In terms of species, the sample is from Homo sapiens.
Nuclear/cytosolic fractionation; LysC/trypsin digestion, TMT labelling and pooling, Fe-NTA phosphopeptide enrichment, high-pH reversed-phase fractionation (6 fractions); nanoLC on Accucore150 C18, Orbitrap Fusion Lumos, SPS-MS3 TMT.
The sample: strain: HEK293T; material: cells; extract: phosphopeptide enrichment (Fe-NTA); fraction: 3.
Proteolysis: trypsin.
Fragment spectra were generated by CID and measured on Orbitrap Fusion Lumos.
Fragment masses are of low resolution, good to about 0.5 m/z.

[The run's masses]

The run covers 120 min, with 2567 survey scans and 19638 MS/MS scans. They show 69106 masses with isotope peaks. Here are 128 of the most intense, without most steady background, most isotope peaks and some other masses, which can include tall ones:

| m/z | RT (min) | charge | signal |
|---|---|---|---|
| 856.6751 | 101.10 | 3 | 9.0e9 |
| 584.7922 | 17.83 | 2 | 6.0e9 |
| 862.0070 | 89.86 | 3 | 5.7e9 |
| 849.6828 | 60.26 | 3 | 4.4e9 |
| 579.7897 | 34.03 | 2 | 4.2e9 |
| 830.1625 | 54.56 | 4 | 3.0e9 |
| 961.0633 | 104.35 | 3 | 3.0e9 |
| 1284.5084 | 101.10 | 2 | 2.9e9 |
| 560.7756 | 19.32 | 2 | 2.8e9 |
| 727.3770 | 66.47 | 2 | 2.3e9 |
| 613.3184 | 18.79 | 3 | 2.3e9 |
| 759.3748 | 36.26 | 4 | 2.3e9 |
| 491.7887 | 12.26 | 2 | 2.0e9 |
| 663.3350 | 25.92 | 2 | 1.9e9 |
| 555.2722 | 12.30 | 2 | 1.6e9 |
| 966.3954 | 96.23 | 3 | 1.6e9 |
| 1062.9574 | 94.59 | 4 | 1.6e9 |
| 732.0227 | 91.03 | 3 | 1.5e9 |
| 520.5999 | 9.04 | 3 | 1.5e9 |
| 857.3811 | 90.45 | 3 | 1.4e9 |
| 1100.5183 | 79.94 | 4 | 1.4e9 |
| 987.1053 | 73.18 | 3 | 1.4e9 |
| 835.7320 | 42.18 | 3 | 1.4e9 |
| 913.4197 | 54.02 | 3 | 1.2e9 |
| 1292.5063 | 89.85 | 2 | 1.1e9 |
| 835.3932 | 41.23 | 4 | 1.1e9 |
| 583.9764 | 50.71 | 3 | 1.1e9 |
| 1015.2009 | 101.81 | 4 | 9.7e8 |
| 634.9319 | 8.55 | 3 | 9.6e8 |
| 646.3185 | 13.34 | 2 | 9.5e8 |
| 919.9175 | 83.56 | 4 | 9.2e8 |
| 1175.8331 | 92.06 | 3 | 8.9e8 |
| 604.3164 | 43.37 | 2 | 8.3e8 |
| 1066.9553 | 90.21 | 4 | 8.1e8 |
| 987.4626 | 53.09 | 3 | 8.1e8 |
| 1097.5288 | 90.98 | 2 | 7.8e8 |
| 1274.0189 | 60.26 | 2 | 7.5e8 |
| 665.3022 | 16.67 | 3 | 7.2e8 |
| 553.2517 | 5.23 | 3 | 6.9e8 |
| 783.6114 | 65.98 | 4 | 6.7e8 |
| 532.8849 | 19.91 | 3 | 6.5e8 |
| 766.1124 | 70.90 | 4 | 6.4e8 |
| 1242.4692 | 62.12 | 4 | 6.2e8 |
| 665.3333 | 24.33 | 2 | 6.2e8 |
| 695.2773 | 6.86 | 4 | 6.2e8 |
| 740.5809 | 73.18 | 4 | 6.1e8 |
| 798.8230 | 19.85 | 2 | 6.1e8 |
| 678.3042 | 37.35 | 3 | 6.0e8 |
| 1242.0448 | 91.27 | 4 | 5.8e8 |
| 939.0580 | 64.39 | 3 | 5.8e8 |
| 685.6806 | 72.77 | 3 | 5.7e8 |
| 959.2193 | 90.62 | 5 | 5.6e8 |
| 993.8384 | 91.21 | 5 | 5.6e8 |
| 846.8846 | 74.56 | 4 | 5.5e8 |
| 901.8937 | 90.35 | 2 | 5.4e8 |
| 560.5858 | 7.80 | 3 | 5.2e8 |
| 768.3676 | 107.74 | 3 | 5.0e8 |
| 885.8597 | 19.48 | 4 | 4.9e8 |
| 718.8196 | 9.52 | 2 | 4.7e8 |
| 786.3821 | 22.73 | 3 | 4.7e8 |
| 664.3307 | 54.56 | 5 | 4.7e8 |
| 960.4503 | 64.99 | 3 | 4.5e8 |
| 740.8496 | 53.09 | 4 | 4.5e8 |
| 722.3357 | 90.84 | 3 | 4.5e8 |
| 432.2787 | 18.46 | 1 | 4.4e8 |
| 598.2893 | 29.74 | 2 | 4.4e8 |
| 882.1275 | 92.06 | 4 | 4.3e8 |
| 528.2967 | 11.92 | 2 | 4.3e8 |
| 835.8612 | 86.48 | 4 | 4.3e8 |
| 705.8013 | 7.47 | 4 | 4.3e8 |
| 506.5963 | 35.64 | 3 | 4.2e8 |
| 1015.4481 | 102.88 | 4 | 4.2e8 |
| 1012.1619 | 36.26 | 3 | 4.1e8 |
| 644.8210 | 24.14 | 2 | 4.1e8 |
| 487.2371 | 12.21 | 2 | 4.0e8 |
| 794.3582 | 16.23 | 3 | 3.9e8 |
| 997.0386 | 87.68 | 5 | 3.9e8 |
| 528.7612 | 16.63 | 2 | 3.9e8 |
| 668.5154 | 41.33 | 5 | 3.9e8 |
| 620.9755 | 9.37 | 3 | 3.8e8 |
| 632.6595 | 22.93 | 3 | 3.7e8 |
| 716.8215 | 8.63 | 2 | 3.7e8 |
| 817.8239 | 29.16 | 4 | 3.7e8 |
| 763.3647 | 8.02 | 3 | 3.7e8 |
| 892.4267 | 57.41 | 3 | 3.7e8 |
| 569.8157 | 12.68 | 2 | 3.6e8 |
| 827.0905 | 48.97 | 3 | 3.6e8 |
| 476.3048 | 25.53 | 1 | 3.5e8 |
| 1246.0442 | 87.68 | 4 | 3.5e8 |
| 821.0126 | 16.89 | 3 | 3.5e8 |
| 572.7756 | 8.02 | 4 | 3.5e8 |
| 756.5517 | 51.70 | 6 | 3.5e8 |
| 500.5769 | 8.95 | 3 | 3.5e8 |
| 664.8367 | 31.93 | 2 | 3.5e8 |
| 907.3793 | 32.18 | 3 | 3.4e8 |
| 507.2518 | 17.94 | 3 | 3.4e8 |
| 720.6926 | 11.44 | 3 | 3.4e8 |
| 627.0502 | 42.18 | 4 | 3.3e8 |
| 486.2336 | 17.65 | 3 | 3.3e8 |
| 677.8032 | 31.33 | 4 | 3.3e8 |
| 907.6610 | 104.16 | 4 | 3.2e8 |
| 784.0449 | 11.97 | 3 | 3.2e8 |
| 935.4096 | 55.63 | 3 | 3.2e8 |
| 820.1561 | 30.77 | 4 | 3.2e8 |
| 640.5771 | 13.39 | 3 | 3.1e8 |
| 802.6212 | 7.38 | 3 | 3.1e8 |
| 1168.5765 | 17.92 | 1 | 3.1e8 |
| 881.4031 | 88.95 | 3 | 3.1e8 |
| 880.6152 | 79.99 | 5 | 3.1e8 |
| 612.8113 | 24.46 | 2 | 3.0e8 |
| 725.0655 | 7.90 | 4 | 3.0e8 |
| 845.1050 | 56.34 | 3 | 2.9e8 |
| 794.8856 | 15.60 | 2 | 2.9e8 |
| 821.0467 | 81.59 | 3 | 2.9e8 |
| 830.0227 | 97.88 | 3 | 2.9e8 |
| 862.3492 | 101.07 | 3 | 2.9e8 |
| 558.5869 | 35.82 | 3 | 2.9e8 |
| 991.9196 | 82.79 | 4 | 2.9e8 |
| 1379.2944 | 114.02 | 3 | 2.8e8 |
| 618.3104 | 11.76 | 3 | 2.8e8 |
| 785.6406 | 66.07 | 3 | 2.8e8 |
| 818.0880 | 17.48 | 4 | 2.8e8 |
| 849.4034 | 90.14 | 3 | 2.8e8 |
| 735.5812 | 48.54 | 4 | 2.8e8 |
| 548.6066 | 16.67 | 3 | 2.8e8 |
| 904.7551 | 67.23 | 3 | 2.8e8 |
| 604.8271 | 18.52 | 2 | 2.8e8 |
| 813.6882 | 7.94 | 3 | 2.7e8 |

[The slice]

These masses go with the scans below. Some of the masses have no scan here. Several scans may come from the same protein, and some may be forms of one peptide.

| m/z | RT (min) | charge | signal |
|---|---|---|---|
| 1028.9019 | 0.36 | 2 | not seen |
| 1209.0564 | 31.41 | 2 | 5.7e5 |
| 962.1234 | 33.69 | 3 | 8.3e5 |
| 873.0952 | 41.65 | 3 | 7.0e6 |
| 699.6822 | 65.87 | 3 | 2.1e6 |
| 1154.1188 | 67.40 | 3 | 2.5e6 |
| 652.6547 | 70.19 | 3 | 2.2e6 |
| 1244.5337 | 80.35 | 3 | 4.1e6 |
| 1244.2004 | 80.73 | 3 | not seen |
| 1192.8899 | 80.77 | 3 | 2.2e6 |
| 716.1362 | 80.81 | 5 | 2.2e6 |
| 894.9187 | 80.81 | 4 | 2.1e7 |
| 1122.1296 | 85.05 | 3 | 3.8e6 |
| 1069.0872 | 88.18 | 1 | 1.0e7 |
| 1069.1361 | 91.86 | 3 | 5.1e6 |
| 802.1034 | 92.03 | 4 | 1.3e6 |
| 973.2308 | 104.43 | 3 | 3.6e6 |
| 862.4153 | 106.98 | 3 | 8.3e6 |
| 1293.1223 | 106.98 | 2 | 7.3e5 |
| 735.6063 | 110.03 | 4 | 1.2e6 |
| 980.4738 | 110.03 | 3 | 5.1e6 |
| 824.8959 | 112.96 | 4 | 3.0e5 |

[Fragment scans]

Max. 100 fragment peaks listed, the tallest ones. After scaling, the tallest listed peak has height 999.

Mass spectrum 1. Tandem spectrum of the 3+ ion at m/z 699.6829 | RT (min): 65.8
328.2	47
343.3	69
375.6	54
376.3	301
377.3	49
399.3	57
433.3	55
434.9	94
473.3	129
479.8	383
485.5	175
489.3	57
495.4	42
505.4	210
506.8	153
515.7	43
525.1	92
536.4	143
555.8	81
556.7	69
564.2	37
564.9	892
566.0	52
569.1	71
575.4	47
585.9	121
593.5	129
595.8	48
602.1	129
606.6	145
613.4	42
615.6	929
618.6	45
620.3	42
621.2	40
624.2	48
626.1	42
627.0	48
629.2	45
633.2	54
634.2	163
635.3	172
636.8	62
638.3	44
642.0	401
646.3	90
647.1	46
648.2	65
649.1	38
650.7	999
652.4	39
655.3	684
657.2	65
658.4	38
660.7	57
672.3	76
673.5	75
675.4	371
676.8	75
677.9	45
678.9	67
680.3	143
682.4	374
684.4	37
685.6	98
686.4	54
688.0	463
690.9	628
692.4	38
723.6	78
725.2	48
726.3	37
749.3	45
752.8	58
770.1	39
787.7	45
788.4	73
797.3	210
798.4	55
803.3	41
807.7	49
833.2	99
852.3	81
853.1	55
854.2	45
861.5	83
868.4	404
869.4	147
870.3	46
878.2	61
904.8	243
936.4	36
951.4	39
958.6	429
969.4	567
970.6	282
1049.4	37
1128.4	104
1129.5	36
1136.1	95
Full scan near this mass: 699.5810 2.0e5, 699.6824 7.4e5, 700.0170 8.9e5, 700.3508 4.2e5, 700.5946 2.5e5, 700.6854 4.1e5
Peptide candidates: {"(+229.16)-LPEEVATPT(+79.97)TDEEK(+229.16)": "leaning", "(+229.16)-LPEEVATPTT(+79.97)DEEK(+229.16)": "doubtful"}
The site of the modification is ambiguous.
Annotation (top candidate):
* 376.3 = y1
* 377.3 = y1+i
* 485.5 = b7^2
* 505.4 = y2
* 555.8 = y7-H2O^2
* 564.9 = y7^2
* 569.1 = b3
* 615.6 = y8^2 or b9-H2O^2
* 634.2 = y3
* 650.7 = y9^2
* 680.3 = b4-H2O
* 749.3 = y4
* 797.3 = b5
* 798.4 = b5+i
* 852.3 = b13-H2O^2
* 861.5 = b13^2
* 868.4 = b6
* 869.4 = b6+i
* 969.4 = b7
* 970.6 = b7+i
* 1128.4 = y7
* 1129.5 = y7+i

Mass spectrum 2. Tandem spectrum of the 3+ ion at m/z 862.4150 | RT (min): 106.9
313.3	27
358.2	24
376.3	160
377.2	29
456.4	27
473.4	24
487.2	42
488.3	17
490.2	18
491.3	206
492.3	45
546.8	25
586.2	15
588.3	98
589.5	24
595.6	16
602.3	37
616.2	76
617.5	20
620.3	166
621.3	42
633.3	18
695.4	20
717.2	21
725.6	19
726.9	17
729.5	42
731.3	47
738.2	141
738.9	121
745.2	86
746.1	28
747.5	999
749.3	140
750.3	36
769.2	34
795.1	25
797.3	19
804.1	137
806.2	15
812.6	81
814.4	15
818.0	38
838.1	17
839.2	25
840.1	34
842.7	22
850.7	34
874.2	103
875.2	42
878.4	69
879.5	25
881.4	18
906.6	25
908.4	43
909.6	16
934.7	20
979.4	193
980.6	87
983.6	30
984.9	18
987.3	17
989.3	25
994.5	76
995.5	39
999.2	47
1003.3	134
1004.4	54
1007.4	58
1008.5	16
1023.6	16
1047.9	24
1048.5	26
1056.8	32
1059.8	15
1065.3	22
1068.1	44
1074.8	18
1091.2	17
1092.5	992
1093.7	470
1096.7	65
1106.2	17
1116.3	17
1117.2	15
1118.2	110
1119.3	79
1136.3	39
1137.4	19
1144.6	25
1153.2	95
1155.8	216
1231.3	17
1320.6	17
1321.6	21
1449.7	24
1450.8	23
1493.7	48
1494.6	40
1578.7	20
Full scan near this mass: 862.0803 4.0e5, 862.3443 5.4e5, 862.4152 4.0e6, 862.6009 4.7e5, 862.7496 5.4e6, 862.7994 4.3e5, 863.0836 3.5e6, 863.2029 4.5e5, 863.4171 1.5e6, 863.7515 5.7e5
Peptide candidates: {"(+229.16)-ILGS(+79.97)LDALPMEEEEEEDK(+229.16)": "confident"}
Annotation:
* 358.2 = y1-H2O
* 376.3 = y1
* 377.2 = y1+i
* 456.4 = b2
* 491.3 = y2
* 492.3 = y2+i
* 602.3 = y3-H2O
* 620.3 = y3
* 621.3 = y3+i
* 695.4 = b5-H3PO4
* 731.3 = y4-H2O
* 738.2 = y10-H2O^2
* 747.5 = y10^2
* 749.3 = y4
* 750.3 = y4+i
* 804.1 = y11^2
* 878.4 = y5
* 879.5 = y5+i
* 908.4 = b6
* 979.4 = b7
* 980.6 = b7+i
* 994.5 = b8-H3PO4
* 995.5 = b8-H3PO4+i
* 1007.4 = y6
* 1008.5 = y6+i
* 1047.9 = b16^2
* 1092.5 = b8
* 1320.6 = b10
* 1449.7 = b11
* 1450.8 = b11+i
* 1493.7 = y10
* 1494.6 = y10+i
* 1578.7 = b12

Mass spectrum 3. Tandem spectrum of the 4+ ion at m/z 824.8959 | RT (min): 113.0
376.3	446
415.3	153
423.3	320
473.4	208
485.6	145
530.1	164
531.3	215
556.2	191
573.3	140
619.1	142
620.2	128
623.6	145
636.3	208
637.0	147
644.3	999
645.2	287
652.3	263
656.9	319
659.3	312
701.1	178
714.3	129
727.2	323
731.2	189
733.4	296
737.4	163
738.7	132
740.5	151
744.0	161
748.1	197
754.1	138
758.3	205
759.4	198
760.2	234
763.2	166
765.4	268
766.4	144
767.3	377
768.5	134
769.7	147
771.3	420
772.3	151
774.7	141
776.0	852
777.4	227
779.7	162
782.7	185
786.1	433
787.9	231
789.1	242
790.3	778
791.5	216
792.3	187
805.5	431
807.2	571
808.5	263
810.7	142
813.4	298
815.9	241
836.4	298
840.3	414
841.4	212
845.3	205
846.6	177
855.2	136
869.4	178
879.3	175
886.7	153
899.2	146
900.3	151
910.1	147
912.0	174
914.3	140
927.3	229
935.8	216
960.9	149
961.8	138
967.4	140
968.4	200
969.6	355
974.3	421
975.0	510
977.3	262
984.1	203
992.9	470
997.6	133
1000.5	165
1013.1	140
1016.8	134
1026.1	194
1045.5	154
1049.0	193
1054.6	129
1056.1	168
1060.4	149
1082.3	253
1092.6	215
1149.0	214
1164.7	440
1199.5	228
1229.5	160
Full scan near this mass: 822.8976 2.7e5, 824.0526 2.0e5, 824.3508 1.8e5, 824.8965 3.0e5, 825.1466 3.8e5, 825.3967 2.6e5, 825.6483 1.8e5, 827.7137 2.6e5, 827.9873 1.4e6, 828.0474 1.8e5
Peptide candidates: {"(+229.16)-DGELPVEDDIDLS(+79.97)DVELDDLGK(+229.16)DEL": "confident"}
Annotation:
* 376.3 = y3
* 531.3 = b3
* 644.3 = b4
* 645.2 = b4+i
* 733.4 = y4
* 771.3 = b12^2
* 790.3 = y5
* 791.5 = y5+i
* 805.5 = b13-H3PO4^2
* 840.3 = b6
* 841.4 = b6+i
* 912.0 = b14^2
* 935.8 = y14^2
* 969.6 = b7
* 992.9 = y15^2
* 1000.5 = y7-H2O or y16-H3PO4^2
* 1026.1 = b16^2
* 1164.7 = y18^2
* 1199.5 = b9

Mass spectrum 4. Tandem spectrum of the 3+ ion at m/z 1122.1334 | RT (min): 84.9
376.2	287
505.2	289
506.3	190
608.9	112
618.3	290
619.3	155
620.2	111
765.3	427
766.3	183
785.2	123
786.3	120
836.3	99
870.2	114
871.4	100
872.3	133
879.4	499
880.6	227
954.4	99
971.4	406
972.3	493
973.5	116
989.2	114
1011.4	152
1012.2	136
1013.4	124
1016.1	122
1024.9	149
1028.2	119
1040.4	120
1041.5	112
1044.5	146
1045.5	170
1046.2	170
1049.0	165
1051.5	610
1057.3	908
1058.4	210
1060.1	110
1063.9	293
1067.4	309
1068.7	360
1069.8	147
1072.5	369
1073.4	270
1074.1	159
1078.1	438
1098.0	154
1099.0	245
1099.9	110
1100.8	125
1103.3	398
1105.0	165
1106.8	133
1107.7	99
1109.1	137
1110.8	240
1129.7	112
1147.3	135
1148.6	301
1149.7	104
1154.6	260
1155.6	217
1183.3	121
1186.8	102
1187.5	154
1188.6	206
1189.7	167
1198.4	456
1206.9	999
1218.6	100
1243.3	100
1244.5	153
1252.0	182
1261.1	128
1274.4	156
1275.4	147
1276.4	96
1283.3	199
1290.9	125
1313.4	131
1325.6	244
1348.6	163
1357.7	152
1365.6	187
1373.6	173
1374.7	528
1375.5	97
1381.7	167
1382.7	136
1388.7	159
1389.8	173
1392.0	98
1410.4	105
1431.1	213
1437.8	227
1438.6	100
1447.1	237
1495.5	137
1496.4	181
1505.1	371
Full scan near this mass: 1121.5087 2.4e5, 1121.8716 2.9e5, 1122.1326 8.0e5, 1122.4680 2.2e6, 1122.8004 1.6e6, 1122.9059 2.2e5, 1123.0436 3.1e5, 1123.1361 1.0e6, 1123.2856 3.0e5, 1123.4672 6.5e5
Peptide candidates: {"(+229.16)-QPSENSVTDSNS(+79.97)DS(+79.97)EDESGMNFLEK(+229.16)": "leaning", "(+229.16)-QPSENSVTDS(+79.97)NSDS(+79.97)EDESGMNFLEK(+229.16)": "doubtful", "(+229.16)-QPSENSVTDS(+79.97)NS(+79.97)DSEDESGMNFLEK(+229.16)": "doubtful"}
The site of the modification is ambiguous.
Annotation (top candidate):
* 376.2 = y1
* 505.2 = y2
* 618.3 = y3
* 619.3 = y3+i
* 765.3 = y4
* 766.3 = y4+i
* 785.2 = b5
* 872.3 = b6
* 879.4 = y5
* 880.6 = y5+i
* 954.4 = b7-NH3
* 971.4 = b7
* 1057.3 = b17-H3PO4^2
* 1067.4 = y7
* 1072.5 = b8
* 1073.4 = b8+i
* 1148.6 = y18-H3PO4^2
* 1154.6 = y8
* 1155.6 = y8+i
* 1187.5 = b9
* 1243.3 = b20^2
* 1274.4 = b10
* 1275.4 = b10+i
* 1381.7 = b23-H3PO4^2 or y10-NH3

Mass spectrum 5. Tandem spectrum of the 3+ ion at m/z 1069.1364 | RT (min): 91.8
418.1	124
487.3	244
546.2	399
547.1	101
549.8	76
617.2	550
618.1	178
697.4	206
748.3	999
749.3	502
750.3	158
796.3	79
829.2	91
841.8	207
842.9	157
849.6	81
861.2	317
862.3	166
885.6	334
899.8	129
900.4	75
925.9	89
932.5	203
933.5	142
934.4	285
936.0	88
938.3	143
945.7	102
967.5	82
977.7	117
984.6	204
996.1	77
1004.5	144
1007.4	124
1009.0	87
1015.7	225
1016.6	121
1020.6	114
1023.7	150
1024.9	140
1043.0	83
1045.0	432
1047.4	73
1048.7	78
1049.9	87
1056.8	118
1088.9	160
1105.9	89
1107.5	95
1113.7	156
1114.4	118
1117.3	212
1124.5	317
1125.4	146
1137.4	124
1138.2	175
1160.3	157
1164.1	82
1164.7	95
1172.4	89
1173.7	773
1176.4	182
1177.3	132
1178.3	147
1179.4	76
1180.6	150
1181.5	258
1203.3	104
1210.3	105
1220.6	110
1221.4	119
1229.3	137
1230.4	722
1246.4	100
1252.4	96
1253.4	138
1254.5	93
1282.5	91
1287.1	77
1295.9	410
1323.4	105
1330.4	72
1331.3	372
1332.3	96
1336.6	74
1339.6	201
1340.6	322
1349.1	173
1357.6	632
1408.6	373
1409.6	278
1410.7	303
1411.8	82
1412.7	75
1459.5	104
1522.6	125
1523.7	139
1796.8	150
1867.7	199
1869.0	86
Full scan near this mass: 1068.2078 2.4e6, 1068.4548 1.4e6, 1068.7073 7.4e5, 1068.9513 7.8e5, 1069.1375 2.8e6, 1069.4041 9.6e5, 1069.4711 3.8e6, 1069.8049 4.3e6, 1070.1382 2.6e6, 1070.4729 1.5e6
Peptide candidates: {"(+229.16)-QEPLGS(+79.97)DSEGVNC(+57.02)LAYDEAIMAQQDR": "fairly confident", "(+229.16)-QEPLGSDS(+79.97)EGVNC(+57.02)LAYDEAIMAQQDR": "doubtful"}
The site of the modification is ambiguous.
Annotation (top candidate):
* 418.1 = y3
* 487.3 = b2
* 546.2 = y4
* 547.1 = y4+i
* 617.2 = y5
* 618.1 = y5+i
* 697.4 = b4
* 748.3 = y6
* 749.3 = y6+i
* 841.8 = b13^2
* 849.6 = b14-H3PO4^2
* 861.2 = y7
* 862.3 = y7+i
* 899.8 = y15^2
* 932.5 = y8
* 933.5 = y8+i
* 934.4 = b15^2
* 938.3 = b7-H3PO4
* 977.7 = y17^2
* 1015.7 = b16^2
* 1137.4 = b18^2
* 1164.1 = b19-H2O^2
* 1176.4 = y10
* 1177.3 = y10+i
* 1180.6 = b20-H3PO4^2
* 1220.6 = b20-H2O^2
* 1252.4 = b9
* 1330.4 = b22^2
* 1339.6 = y11
* 1408.6 = b11
* 1410.7 = y12
* 1411.8 = y12+i
* 1522.6 = b12
* 1523.7 = y13

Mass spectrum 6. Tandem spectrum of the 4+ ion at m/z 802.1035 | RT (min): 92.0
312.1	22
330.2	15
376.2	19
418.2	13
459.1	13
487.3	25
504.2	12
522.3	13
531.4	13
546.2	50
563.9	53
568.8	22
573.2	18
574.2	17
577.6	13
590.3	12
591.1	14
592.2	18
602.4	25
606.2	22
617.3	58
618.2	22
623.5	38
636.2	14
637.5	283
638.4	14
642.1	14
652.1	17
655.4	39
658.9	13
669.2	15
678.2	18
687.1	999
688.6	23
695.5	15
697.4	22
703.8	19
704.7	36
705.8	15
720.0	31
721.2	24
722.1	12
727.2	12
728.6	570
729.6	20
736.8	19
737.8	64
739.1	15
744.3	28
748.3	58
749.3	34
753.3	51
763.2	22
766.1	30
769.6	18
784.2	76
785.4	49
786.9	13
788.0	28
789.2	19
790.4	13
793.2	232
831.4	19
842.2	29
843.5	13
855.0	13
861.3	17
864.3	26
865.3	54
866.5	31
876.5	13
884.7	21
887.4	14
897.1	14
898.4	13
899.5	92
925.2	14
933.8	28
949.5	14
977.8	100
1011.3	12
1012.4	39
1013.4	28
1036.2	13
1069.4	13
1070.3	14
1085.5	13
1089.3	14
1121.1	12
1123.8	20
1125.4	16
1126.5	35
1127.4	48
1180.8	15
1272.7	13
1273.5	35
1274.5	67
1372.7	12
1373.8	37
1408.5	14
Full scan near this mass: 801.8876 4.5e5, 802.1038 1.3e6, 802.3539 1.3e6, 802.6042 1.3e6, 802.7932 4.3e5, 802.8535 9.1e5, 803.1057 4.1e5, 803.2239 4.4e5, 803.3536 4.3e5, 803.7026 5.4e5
The same neutral mass as scan 5, in a different charge state and at about the same time. The peaks in common include scan 5's b2, b4, y4, y5, y6, y15^2 and y17^2.
Peptide candidates: {"(+229.16)-QEPLGS(+79.97)DSEGVNC(+57.02)LAYDEAIMAQQDR": "leaning", "(+229.16)-QEPLGSDS(+79.97)EGVNC(+57.02)LAYDEAIMAQQDR": "doubtful"}
The site of the modification is ambiguous.
Annotation (top candidate):
* 487.3 = b2
* 546.2 = y4
* 617.3 = y5
* 618.2 = y5+i
* 697.4 = b4
* 748.3 = y6
* 749.3 = y6+i
* 793.2 = b13-H3PO4^2
* 899.5 = y15^2
* 977.8 = y17^2

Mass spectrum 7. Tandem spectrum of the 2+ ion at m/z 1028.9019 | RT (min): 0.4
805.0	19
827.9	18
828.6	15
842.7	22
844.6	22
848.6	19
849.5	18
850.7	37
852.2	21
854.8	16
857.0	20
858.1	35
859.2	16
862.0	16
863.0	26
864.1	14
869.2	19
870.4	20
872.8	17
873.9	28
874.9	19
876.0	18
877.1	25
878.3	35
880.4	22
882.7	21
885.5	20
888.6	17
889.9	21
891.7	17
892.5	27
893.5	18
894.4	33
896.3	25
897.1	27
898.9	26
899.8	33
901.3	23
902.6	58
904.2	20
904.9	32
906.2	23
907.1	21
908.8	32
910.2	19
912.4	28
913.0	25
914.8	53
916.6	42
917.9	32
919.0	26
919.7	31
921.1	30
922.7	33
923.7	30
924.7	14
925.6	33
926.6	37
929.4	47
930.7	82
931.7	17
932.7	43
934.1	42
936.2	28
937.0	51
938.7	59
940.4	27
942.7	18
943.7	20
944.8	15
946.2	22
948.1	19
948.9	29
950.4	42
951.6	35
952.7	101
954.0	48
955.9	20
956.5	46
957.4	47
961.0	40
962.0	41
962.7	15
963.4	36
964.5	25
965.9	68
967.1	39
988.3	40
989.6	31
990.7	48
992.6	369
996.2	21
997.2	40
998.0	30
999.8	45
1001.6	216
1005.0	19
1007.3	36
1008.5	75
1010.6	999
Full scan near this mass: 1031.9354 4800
Peptide candidates: none found

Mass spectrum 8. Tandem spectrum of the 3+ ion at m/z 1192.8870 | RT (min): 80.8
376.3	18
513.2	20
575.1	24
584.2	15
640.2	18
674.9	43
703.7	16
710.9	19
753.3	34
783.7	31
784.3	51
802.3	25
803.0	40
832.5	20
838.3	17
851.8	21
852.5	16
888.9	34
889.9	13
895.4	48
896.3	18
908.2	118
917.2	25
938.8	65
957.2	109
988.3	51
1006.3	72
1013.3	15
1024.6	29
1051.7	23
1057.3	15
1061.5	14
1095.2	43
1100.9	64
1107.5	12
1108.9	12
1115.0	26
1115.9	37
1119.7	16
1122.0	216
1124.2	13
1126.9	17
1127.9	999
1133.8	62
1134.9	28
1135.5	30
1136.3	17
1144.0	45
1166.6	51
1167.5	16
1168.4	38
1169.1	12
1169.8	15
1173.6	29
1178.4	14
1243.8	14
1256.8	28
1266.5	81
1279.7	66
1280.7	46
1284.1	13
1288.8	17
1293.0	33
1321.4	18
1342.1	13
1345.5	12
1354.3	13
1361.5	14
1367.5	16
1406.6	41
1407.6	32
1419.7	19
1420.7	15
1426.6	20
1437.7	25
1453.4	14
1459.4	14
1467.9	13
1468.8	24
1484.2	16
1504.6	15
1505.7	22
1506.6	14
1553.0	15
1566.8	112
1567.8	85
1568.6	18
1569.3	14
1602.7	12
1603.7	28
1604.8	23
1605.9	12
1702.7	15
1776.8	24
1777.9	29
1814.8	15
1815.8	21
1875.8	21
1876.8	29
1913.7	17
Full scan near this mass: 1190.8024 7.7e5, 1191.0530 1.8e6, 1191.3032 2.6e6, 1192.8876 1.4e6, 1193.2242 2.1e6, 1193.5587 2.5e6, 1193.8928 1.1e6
Peptide candidates: {"(+229.16)-GHNEGNQSLISAEPIVVS(+79.97)S(+79.97)DEEGPVEHK(+229.16)": "confident"}
Annotation:
* 888.9 = b15^2
* 895.4 = y6
* 896.3 = y6+i
* 938.8 = b16^2
* 957.2 = y15-H3PO4^2 or y14^2
* 988.3 = b17^2
* 1024.6 = y7
* 1100.9 = y18-H3PO4^2
* 1135.5 = y8-H2O
* 1166.6 = b9
* 1167.5 = b9+i
* 1279.7 = b10
* 1280.7 = b10+i
* 1293.0 = b22-H3PO4^2
* 1406.6 = y24-H3PO4^2
* 1437.7 = b12
* 1566.8 = b13
* 1567.8 = b13+i
* 1603.7 = y12-H3PO4
* 1604.8 = y12-H3PO4+i
* 1776.8 = b15
* 1777.9 = b15+i
* 1815.8 = y14-H3PO4
* 1875.8 = b16
* 1876.8 = b16+i

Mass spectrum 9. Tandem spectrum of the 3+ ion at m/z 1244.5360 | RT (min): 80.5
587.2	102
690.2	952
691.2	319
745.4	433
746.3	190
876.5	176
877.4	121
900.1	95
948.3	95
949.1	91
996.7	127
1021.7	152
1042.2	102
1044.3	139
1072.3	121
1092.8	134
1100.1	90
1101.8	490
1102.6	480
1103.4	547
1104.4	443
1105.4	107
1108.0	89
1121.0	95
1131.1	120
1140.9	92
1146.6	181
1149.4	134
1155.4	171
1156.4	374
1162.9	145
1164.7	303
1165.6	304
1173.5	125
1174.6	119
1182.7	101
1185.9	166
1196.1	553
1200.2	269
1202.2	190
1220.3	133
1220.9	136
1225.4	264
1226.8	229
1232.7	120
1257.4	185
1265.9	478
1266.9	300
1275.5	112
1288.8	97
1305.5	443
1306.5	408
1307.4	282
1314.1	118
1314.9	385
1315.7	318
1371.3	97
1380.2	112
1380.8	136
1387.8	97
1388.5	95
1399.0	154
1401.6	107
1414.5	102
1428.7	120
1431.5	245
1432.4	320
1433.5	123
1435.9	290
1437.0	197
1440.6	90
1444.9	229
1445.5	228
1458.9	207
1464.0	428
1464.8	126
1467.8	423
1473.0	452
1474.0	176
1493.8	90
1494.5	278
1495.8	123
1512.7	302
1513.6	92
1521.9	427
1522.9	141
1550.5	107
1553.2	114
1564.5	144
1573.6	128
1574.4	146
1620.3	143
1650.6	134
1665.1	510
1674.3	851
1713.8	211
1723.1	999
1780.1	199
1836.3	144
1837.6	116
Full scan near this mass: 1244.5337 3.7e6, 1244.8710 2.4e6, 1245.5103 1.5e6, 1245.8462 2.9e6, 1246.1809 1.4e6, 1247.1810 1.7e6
Peptide candidates: {"(+229.16)-EESDWPASGSSS(+79.97)PLRGESAADSDGWDSAPSDLR as its M+1 isotope": "leaning", "(+229.16)-EESDWPASGSS(+79.97)SPLRGESAADSDGWDSAPSDLR as its M+1 isotope": "doubtful", "(+229.16)-EESDWPASGS(+79.97)SSPLRGESAADSDGWDSAPSDLR as its M+1 isotope": "doubtful", "(+229.16)-EESDWPAS(+79.97)GSSSPLRGESAADSDGWDSAPSDLR as its M+1 isotope": "doubtful"}
The site of the modification is ambiguous.
Annotation (top candidate):
* 587.2 = y5
* 690.2 = b4
* 691.2 = b4+i
* 745.4 = y7
* 746.3 = y7+i
* 876.5 = b5
* 877.4 = b5+i
* 996.7 = y19^2
* 1101.8 = y21^2
* 1103.4 = y10
* 1104.4 = y10+i
* 1156.4 = b20^2
* 1164.7 = b21-H3PO4^2
* 1257.4 = b10-H2O or b22^2
* 1265.9 = b23-H3PO4^2
* 1275.5 = b10
* 1305.5 = y12
* 1306.5 = y12+i
* 1314.9 = b23^2
* 1431.5 = b12-H3PO4
* 1435.9 = b25^2
* 1444.9 = b26-H3PO4^2
* 1493.8 = b26^2
* 1665.1 = b30^2

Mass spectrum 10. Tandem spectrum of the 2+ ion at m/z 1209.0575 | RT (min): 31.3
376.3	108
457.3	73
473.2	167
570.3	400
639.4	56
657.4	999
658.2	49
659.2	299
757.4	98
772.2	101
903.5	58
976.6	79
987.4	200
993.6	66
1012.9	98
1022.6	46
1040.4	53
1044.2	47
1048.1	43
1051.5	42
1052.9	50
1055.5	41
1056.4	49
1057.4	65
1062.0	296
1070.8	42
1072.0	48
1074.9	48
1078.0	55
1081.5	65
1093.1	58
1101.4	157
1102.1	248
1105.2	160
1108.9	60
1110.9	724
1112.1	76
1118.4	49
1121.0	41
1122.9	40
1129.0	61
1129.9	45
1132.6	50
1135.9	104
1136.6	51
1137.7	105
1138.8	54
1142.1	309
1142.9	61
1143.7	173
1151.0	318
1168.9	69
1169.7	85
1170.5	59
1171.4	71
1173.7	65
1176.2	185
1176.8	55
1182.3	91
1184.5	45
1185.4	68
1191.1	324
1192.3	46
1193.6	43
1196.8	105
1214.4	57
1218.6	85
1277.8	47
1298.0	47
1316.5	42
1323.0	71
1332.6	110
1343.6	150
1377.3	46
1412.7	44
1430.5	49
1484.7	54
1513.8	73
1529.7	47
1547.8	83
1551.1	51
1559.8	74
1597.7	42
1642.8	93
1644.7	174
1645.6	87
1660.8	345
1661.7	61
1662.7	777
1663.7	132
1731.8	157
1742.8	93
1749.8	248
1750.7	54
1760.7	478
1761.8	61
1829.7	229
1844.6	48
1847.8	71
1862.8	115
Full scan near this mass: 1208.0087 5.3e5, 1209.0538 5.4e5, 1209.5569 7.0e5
Peptide candidates: {"(+229.16)-SAS(+79.97)SDTSEELNSQDSPPK(+229.16)": "tentative", "(+229.16)-S(+79.97)ASSDTSEELNSQDSPPK(+229.16)": "tentative", "(+229.16)-SASS(+79.97)DTSEELNSQDSPPK(+229.16)": "doubtful"}
The site of the modification is ambiguous.
Annotation (top candidate):
* 376.3 = y1
* 457.3 = b3-H3PO4
* 473.2 = y2
* 570.3 = y3
* 639.4 = y4-H2O
* 657.4 = y4
* 659.2 = b5-H3PO4
* 757.4 = b5
* 772.2 = y5
* 987.4 = y7
* 1056.4 = b8-H2O
* 1101.4 = y8
* 1185.4 = b9-H2O
* 1218.6 = b10-H3PO4
* 1316.5 = b10
* 1332.6 = b11-H3PO4
* 1343.6 = y10
* 1430.5 = b11
* 1559.8 = y12
* 1642.8 = y13-H2O
* 1660.8 = y13
* 1661.7 = y13+i
* 1662.7 = b14-H3PO4
* 1663.7 = b14-H3PO4+i
* 1742.8 = b14-H2O
* 1749.8 = b15-H3PO4
* 1750.7 = b15-H3PO4+i
* 1760.7 = b14
* 1761.8 = b14+i
* 1829.7 = b15-H2O
* 1847.8 = b15
* 1862.8 = y15

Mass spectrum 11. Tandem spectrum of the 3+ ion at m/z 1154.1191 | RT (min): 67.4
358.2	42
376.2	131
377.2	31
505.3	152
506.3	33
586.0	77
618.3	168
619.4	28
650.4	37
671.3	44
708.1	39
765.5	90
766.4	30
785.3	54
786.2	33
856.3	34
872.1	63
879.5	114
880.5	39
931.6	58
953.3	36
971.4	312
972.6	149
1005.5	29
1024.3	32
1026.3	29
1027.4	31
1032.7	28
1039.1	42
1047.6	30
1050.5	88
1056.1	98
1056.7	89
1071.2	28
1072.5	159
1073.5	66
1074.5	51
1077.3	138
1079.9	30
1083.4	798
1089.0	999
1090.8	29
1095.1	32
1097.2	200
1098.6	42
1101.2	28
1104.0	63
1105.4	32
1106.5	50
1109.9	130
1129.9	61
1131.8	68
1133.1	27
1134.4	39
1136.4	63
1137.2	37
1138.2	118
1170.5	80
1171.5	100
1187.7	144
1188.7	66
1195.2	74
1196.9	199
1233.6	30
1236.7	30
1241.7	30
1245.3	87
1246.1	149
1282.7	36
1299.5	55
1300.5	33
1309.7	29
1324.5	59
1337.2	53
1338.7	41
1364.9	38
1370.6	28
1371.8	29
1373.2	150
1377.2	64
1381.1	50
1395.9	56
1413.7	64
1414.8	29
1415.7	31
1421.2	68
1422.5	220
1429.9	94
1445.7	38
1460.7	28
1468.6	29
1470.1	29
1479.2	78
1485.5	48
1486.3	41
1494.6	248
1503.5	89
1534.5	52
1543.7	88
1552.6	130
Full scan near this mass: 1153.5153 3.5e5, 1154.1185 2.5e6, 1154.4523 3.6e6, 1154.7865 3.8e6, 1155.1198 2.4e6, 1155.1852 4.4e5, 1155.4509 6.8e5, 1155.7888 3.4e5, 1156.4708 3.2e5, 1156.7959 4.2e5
Peptide candidates: {"(+229.16)-QPSENSVTDS(+79.97)NS(+79.97)DS(+79.97)EDESGM(+15.99)NFLEK(+229.16)": "leaning", "(+229.16)-QPSENSVTDS(+79.97)NS(+79.97)DSEDES(+79.97)GM(+15.99)NFLEK(+229.16)": "doubtful", "(+229.16)-QPSENSVTDS(+79.97)NSDS(+79.97)EDES(+79.97)GM(+15.99)NFLEK(+229.16)": "doubtful"}
The site of the modification is ambiguous.
Annotation (top candidate):
* 376.2 = y1
* 377.2 = y1+i
* 505.3 = y2
* 506.3 = y2+i
* 618.3 = y3
* 619.4 = y3+i
* 671.3 = b4
* 765.5 = y4
* 766.4 = y4+i
* 785.3 = b5
* 786.2 = b5+i
* 879.5 = y5
* 880.5 = y5+i
* 971.4 = b7
* 1072.5 = b8 or b16-H2O^2
* 1083.4 = y7
* 1097.2 = b17-H3PO4^2
* 1187.7 = b9
* 1188.7 = b9+i
* 1196.9 = y18-H3PO4^2
* 1245.3 = y18^2
* 1370.6 = b11-H3PO4
* 1371.8 = b11-H3PO4+i
* 1373.2 = b22-H3PO4^2
* 1429.9 = b23-H3PO4^2
* 1468.6 = b11
* 1503.5 = y23^2
* 1543.7 = y11
* 1552.6 = y24^2

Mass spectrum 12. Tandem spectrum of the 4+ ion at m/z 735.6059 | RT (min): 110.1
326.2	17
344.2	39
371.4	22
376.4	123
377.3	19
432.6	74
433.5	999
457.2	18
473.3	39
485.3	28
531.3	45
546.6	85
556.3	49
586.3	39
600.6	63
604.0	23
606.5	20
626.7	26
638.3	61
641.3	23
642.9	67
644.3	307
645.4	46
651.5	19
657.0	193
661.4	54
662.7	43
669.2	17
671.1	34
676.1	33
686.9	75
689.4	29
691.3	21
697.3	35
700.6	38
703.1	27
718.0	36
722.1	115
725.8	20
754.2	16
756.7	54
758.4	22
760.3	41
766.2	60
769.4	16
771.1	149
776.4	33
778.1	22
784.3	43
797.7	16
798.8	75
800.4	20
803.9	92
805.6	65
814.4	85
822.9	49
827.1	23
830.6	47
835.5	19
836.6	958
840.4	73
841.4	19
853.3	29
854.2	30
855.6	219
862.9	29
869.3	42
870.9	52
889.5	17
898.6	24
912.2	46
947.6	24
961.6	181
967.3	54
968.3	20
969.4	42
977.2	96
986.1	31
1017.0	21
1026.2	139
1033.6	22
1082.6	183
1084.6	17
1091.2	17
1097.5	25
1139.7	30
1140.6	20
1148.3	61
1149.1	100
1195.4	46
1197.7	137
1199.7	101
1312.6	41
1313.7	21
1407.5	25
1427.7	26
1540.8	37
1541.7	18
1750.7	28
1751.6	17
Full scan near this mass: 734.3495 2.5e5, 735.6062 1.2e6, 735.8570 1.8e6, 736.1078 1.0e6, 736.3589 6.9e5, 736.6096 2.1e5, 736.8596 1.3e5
Compared with scan 3, this peptide measures about 357.16 Da lighter. Recurring here: scan 3's b3, b4, b9, b12^2 and b16^2. Moved by the same mass, divided by the ion's charge: that scan's y4 to 376.4 (y1 here), y5 to 433.5 (y2 here), y15^2 to 814.4 (y12^2 here), y18^2 to 986.1 (y15^2 here).
Peptide candidates: {"(+229.16)-DGELPVEDDIDLS(+79.97)DVELDDLGK(+229.16)": "confident"}
Annotation:
* 376.4 = y1
* 377.3 = y1+i
* 433.5 = y2
* 531.3 = b3
* 546.6 = y3
* 644.3 = b4
* 645.4 = b4+i
* 657.0 = b10^2
* 661.4 = y4
* 758.4 = y5-H2O
* 771.1 = b12^2
* 776.4 = y5
* 814.4 = y12^2
* 961.6 = b15^2
* 977.2 = b16-H3PO4^2 or y15-H2O^2
* 986.1 = y15^2
* 1026.2 = b16^2
* 1033.6 = b17-H3PO4^2
* 1082.6 = b17^2
* 1197.7 = b19^2
* 1199.7 = b9
* 1427.7 = b11
* 1540.8 = b12
* 1541.7 = b12+i

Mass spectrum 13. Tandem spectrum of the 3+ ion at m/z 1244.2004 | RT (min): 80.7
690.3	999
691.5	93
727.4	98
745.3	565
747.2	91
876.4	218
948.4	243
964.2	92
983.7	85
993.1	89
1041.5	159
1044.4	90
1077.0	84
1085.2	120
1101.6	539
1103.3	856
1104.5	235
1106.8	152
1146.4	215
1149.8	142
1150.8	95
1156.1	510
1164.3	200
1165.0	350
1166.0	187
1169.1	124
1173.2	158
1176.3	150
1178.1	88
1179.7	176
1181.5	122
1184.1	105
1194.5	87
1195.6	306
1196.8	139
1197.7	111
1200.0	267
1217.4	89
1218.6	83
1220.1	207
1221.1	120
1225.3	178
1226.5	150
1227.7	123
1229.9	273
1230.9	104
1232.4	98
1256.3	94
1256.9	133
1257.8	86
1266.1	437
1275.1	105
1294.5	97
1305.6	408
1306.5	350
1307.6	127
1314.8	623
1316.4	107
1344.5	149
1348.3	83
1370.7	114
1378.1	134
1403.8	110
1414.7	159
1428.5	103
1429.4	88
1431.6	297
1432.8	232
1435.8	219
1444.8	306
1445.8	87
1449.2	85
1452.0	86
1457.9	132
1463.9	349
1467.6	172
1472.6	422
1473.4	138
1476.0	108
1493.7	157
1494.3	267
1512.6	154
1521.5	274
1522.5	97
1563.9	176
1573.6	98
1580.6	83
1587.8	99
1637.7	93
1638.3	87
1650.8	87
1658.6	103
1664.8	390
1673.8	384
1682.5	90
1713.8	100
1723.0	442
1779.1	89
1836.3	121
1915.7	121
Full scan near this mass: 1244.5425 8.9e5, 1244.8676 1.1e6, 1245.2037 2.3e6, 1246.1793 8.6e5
Peptide candidates: {"(+229.16)-EESDWPASGSSS(+79.97)PLRGESAADSDGWDSAPSDLR": "leaning", "(+229.16)-EESDWPASGSS(+79.97)SPLRGESAADSDGWDSAPSDLR": "doubtful", "(+229.16)-EESDWPAS(+79.97)GSSSPLRGESAADSDGWDSAPSDLR": "doubtful", "(+229.16)-EESDWPASGS(+79.97)SSPLRGESAADSDGWDSAPSDLR": "doubtful"}
The site of the modification is ambiguous.
Annotation (top candidate):
* 690.3 = b4
* 727.4 = y7-H2O
* 745.3 = y7
* 876.4 = b5
* 948.4 = b15^2
* 1041.5 = b17^2
* 1044.4 = b7
* 1085.2 = b18^2
* 1101.6 = y21^2
* 1103.3 = y10
* 1104.5 = y10+i
* 1156.1 = b20^2
* 1165.0 = b21-H3PO4^2
* 1179.7 = y23-H3PO4^2
* 1256.9 = b22^2
* 1305.6 = y12
* 1306.5 = y12+i
* 1314.8 = b23^2
* 1428.5 = y28^2
* 1431.6 = b12-H3PO4
* 1432.8 = b12-H3PO4+i
* 1444.8 = b26-H3PO4^2
* 1493.7 = b26^2
* 1521.5 = y29^2
* 1664.8 = b30^2

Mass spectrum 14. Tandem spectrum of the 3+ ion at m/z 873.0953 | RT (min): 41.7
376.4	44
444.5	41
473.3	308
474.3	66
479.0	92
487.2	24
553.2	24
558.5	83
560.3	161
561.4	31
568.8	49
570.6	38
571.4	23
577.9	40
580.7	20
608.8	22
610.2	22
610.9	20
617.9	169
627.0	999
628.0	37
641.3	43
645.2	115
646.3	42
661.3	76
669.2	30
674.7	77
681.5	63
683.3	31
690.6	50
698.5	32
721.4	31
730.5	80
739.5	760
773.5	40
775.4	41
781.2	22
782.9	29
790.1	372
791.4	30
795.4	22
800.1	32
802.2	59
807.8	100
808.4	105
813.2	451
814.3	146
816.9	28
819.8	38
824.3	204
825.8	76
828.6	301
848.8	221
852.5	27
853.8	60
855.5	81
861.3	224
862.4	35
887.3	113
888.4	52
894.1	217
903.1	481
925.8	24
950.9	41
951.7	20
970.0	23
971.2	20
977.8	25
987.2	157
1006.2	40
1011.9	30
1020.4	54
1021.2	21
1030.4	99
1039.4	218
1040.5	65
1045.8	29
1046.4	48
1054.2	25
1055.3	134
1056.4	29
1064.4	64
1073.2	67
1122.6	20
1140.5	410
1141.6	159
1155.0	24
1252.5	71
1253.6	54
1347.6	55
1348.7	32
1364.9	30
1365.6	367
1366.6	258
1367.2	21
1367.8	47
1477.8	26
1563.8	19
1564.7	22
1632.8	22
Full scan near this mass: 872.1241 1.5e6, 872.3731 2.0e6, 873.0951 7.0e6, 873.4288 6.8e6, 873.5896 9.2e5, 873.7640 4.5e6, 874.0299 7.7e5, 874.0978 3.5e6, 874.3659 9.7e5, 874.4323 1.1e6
Peptide candidates: {"(+229.16)-EGAASPAPETPQPTS(+79.97)PETSPK(+229.16)": "fairly confident"}
Annotation:
* 473.3 = y2
* 474.3 = y2+i
* 487.2 = b3
* 560.3 = y3
* 561.4 = y3+i
* 627.0 = y9^2
* 645.2 = b5
* 646.3 = b5+i
* 661.3 = y4
* 683.3 = b12^2
* 730.5 = y11-H2O^2
* 739.5 = y11^2
* 790.1 = y12^2
* 795.4 = b7-H2O
* 813.2 = b7
* 814.3 = b7+i
* 816.9 = b15-H3PO4^2
* 853.8 = y14-H3PO4^2
* 887.3 = y6
* 888.4 = y6+i
* 894.1 = y14-H2O^2
* 903.1 = y14^2
* 987.2 = y16^2
* 1030.4 = y17^2
* 1039.4 = b9
* 1040.5 = b9+i
* 1140.5 = b10
* 1141.6 = b10+i
* 1252.5 = y9
* 1253.6 = y9+i
* 1347.6 = b12-H2O
* 1348.7 = b12-H2O+i
* 1365.6 = b12
* 1366.6 = b12+i
* 1563.8 = b14
* 1564.7 = b14+i
* 1632.8 = b15-H3PO4

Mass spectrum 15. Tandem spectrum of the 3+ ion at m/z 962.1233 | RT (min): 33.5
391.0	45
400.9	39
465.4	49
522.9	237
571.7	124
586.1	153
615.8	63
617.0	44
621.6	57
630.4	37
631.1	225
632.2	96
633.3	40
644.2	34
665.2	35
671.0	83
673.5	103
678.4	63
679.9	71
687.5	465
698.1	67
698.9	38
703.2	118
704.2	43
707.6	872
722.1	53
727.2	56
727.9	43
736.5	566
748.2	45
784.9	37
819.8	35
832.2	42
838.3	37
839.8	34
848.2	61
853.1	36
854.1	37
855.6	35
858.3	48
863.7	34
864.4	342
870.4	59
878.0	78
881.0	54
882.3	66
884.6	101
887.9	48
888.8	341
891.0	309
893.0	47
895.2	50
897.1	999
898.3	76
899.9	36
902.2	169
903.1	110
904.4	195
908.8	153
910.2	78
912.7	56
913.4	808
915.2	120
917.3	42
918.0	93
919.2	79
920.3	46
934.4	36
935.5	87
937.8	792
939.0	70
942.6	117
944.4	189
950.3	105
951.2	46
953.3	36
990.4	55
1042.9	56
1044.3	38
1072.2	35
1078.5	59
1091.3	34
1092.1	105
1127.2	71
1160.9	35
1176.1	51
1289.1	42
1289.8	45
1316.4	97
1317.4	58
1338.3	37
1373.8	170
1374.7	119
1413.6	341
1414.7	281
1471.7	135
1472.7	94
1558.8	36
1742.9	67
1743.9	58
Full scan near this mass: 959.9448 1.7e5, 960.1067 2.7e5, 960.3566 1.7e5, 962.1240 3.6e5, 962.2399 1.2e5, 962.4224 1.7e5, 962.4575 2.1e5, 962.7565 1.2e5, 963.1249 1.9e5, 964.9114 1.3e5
Peptide candidates: {"(+229.16)-GSK(+229.16)S(+79.97)EDSELPPQTASEAPSEGSR": "tentative", "(+229.16)-GS(+79.97)K(+229.16)SEDSELPPQTASEAPSEGSR": "tentative"}
The site of the modification is ambiguous.
Annotation (top candidate):
* 400.9 = b4-H3PO4^2
* 465.4 = b5-H3PO4^2
* 522.9 = b6-H3PO4^2
* 571.7 = b6^2
* 631.1 = b8-H3PO4^2
* 687.5 = b9-H3PO4^2
* 703.2 = y7
* 704.2 = y7+i
* 707.6 = y14^2
* 736.5 = b9^2
* 888.8 = b12-H2O^2 or b12-NH3^2
* 897.1 = b12^2
* 934.4 = b14-H3PO4^2
* 990.4 = y10
* 1042.9 = b16-H3PO4^2
* 1316.4 = y13
* 1317.4 = y13+i
* 1373.8 = b9-H3PO4
* 1374.7 = b9-H3PO4+i
* 1413.6 = y14
* 1414.7 = y14+i
* 1471.7 = b9
* 1472.7 = b9+i
* 1742.9 = y17
* 1743.9 = y17+i

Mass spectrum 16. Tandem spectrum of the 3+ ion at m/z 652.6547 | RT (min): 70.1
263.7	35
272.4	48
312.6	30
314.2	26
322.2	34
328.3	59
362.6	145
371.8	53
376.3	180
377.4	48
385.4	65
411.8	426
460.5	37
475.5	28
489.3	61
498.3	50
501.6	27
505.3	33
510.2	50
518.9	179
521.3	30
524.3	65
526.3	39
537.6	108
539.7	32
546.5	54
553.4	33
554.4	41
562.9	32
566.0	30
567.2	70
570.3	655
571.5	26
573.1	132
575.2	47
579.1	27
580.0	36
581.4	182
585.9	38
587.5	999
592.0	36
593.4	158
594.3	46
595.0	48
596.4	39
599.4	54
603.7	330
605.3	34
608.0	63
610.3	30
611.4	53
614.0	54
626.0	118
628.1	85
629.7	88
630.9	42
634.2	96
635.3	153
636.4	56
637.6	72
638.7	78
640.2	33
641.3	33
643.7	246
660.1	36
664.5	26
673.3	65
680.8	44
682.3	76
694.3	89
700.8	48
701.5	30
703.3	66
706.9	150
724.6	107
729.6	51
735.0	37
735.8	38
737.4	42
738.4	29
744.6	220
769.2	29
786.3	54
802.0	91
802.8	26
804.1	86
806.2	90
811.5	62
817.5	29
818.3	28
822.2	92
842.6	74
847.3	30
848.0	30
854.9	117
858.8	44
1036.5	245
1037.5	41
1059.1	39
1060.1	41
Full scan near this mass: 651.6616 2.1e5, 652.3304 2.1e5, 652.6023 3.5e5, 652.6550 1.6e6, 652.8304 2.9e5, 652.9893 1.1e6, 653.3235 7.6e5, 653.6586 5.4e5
Peptide candidates: {"(+229.16)-ARS(+79.97)ES(+79.97)PQEALLLPR": "confident"}
Annotation:
* 411.8 = b5-H3PO4^2
* 498.3 = y4
* 518.9 = y9^2
* 524.3 = b7-H3PO4^2
* 573.1 = b7^2
* 593.4 = y5-H2O or y10-H2O^2
* 611.4 = y5
* 680.8 = b10-H3PO4^2
* 737.4 = b11-H3PO4^2
* 811.5 = y7
* 822.2 = b5-H3PO4
* 1036.5 = y9
* 1037.5 = y9+i

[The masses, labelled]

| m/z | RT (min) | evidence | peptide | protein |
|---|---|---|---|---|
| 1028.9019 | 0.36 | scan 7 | unknown | - |
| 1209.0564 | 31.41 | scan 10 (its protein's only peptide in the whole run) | (+229.16)-SAS(+79.97)SDTSEELNSQDSPPK(+229.16) (site uncertain) | NHERF1 (rests on one peptide) |
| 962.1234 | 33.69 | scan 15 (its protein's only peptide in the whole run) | (+229.16)-GSK(+229.16)S(+79.97)EDSELPPQTASEAPSEGSR (site uncertain) | SH3PXD2A (rests on one peptide) |
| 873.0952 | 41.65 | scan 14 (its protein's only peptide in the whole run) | (+229.16)-EGAASPAPETPQPTS(+79.97)PETSPK(+229.16) | CCDC9 (rests on one peptide) |
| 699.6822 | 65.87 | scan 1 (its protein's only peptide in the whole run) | (+229.16)-LPEEVATPT(+79.97)TDEEK(+229.16) (site uncertain) | POLR1A (rests on one peptide) |
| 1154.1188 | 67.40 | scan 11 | (+229.16)-QPSENSVTDS(+79.97)NS(+79.97)DS(+79.97)EDESGM(+15.99)NFLEK(+229.16) (uncertain) | CDCA7, if the peptide is right |
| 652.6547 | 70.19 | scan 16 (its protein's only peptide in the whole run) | (+229.16)-ARS(+79.97)ES(+79.97)PQEALLLPR | SAMD11 (rests on one peptide) |
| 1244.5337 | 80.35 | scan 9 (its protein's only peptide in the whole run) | (+229.16)-EESDWPASGSSS(+79.97)PLRGESAADSDGWDSAPSDLR as its M+1 isotope (site uncertain) | PHF23 (rests on one peptide) |
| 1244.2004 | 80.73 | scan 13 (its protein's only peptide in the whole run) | (+229.16)-EESDWPASGSSS(+79.97)PLRGESAADSDGWDSAPSDLR (site uncertain) | PHF23 (rests on one peptide) |
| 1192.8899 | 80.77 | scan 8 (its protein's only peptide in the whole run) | (+229.16)-GHNEGNQSLISAEPIVVS(+79.97)S(+79.97)DEEGPVEHK(+229.16) | SENP7 (rests on one peptide) |
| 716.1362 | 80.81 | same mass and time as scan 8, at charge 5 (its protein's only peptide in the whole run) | (+229.16)-GHNEGNQSLISAEPIVVS(+79.97)S(+79.97)DEEGPVEHK(+229.16) | SENP7 (rests on one peptide) |
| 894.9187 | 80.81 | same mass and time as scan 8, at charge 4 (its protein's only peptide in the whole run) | (+229.16)-GHNEGNQSLISAEPIVVS(+79.97)S(+79.97)DEEGPVEHK(+229.16) | SENP7 (rests on one peptide) |
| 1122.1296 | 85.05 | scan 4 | (+229.16)-QPSENSVTDSNS(+79.97)DS(+79.97)EDESGMNFLEK(+229.16) (site uncertain) | CDCA7 |
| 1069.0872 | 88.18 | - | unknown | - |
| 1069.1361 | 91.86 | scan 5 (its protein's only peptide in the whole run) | (+229.16)-QEPLGS(+79.97)DSEGVNC(+57.02)LAYDEAIMAQQDR (site uncertain) | OTUB1 (rests on one peptide) |
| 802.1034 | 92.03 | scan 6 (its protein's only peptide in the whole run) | (+229.16)-QEPLGS(+79.97)DSEGVNC(+57.02)LAYDEAIMAQQDR (site uncertain) | OTUB1 (rests on one peptide) |
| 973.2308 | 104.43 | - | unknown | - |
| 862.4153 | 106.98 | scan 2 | (+229.16)-ILGS(+79.97)LDALPMEEEEEEDK(+229.16) | CDCA7 |
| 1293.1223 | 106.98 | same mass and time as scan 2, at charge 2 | (+229.16)-ILGS(+79.97)LDALPMEEEEEEDK(+229.16) | CDCA7 |
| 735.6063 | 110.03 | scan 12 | (+229.16)-DGELPVEDDIDLS(+79.97)DVELDDLGK(+229.16) | PDIA6 |
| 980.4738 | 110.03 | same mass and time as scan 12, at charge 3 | (+229.16)-DGELPVEDDIDLS(+79.97)DVELDDLGK(+229.16) | PDIA6 |
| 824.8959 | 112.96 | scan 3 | (+229.16)-DGELPVEDDIDLS(+79.97)DVELDDLGK(+229.16)DEL | PDIA6 |

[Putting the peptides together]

- Scans 2 and 4: 2 peptides of Cell division cycle-associated protein 7 (CDCA7, Q9BWT1). These scans cover residues 93-117 and 187-204 of its 371 residues. Scan 11 may belong here too.
- Scans 3 and 12: 2 peptides of Protein disulfide-isomerase A6 (PDIA6, Q15084). These scans cover residues 416-440 of its 440 residues.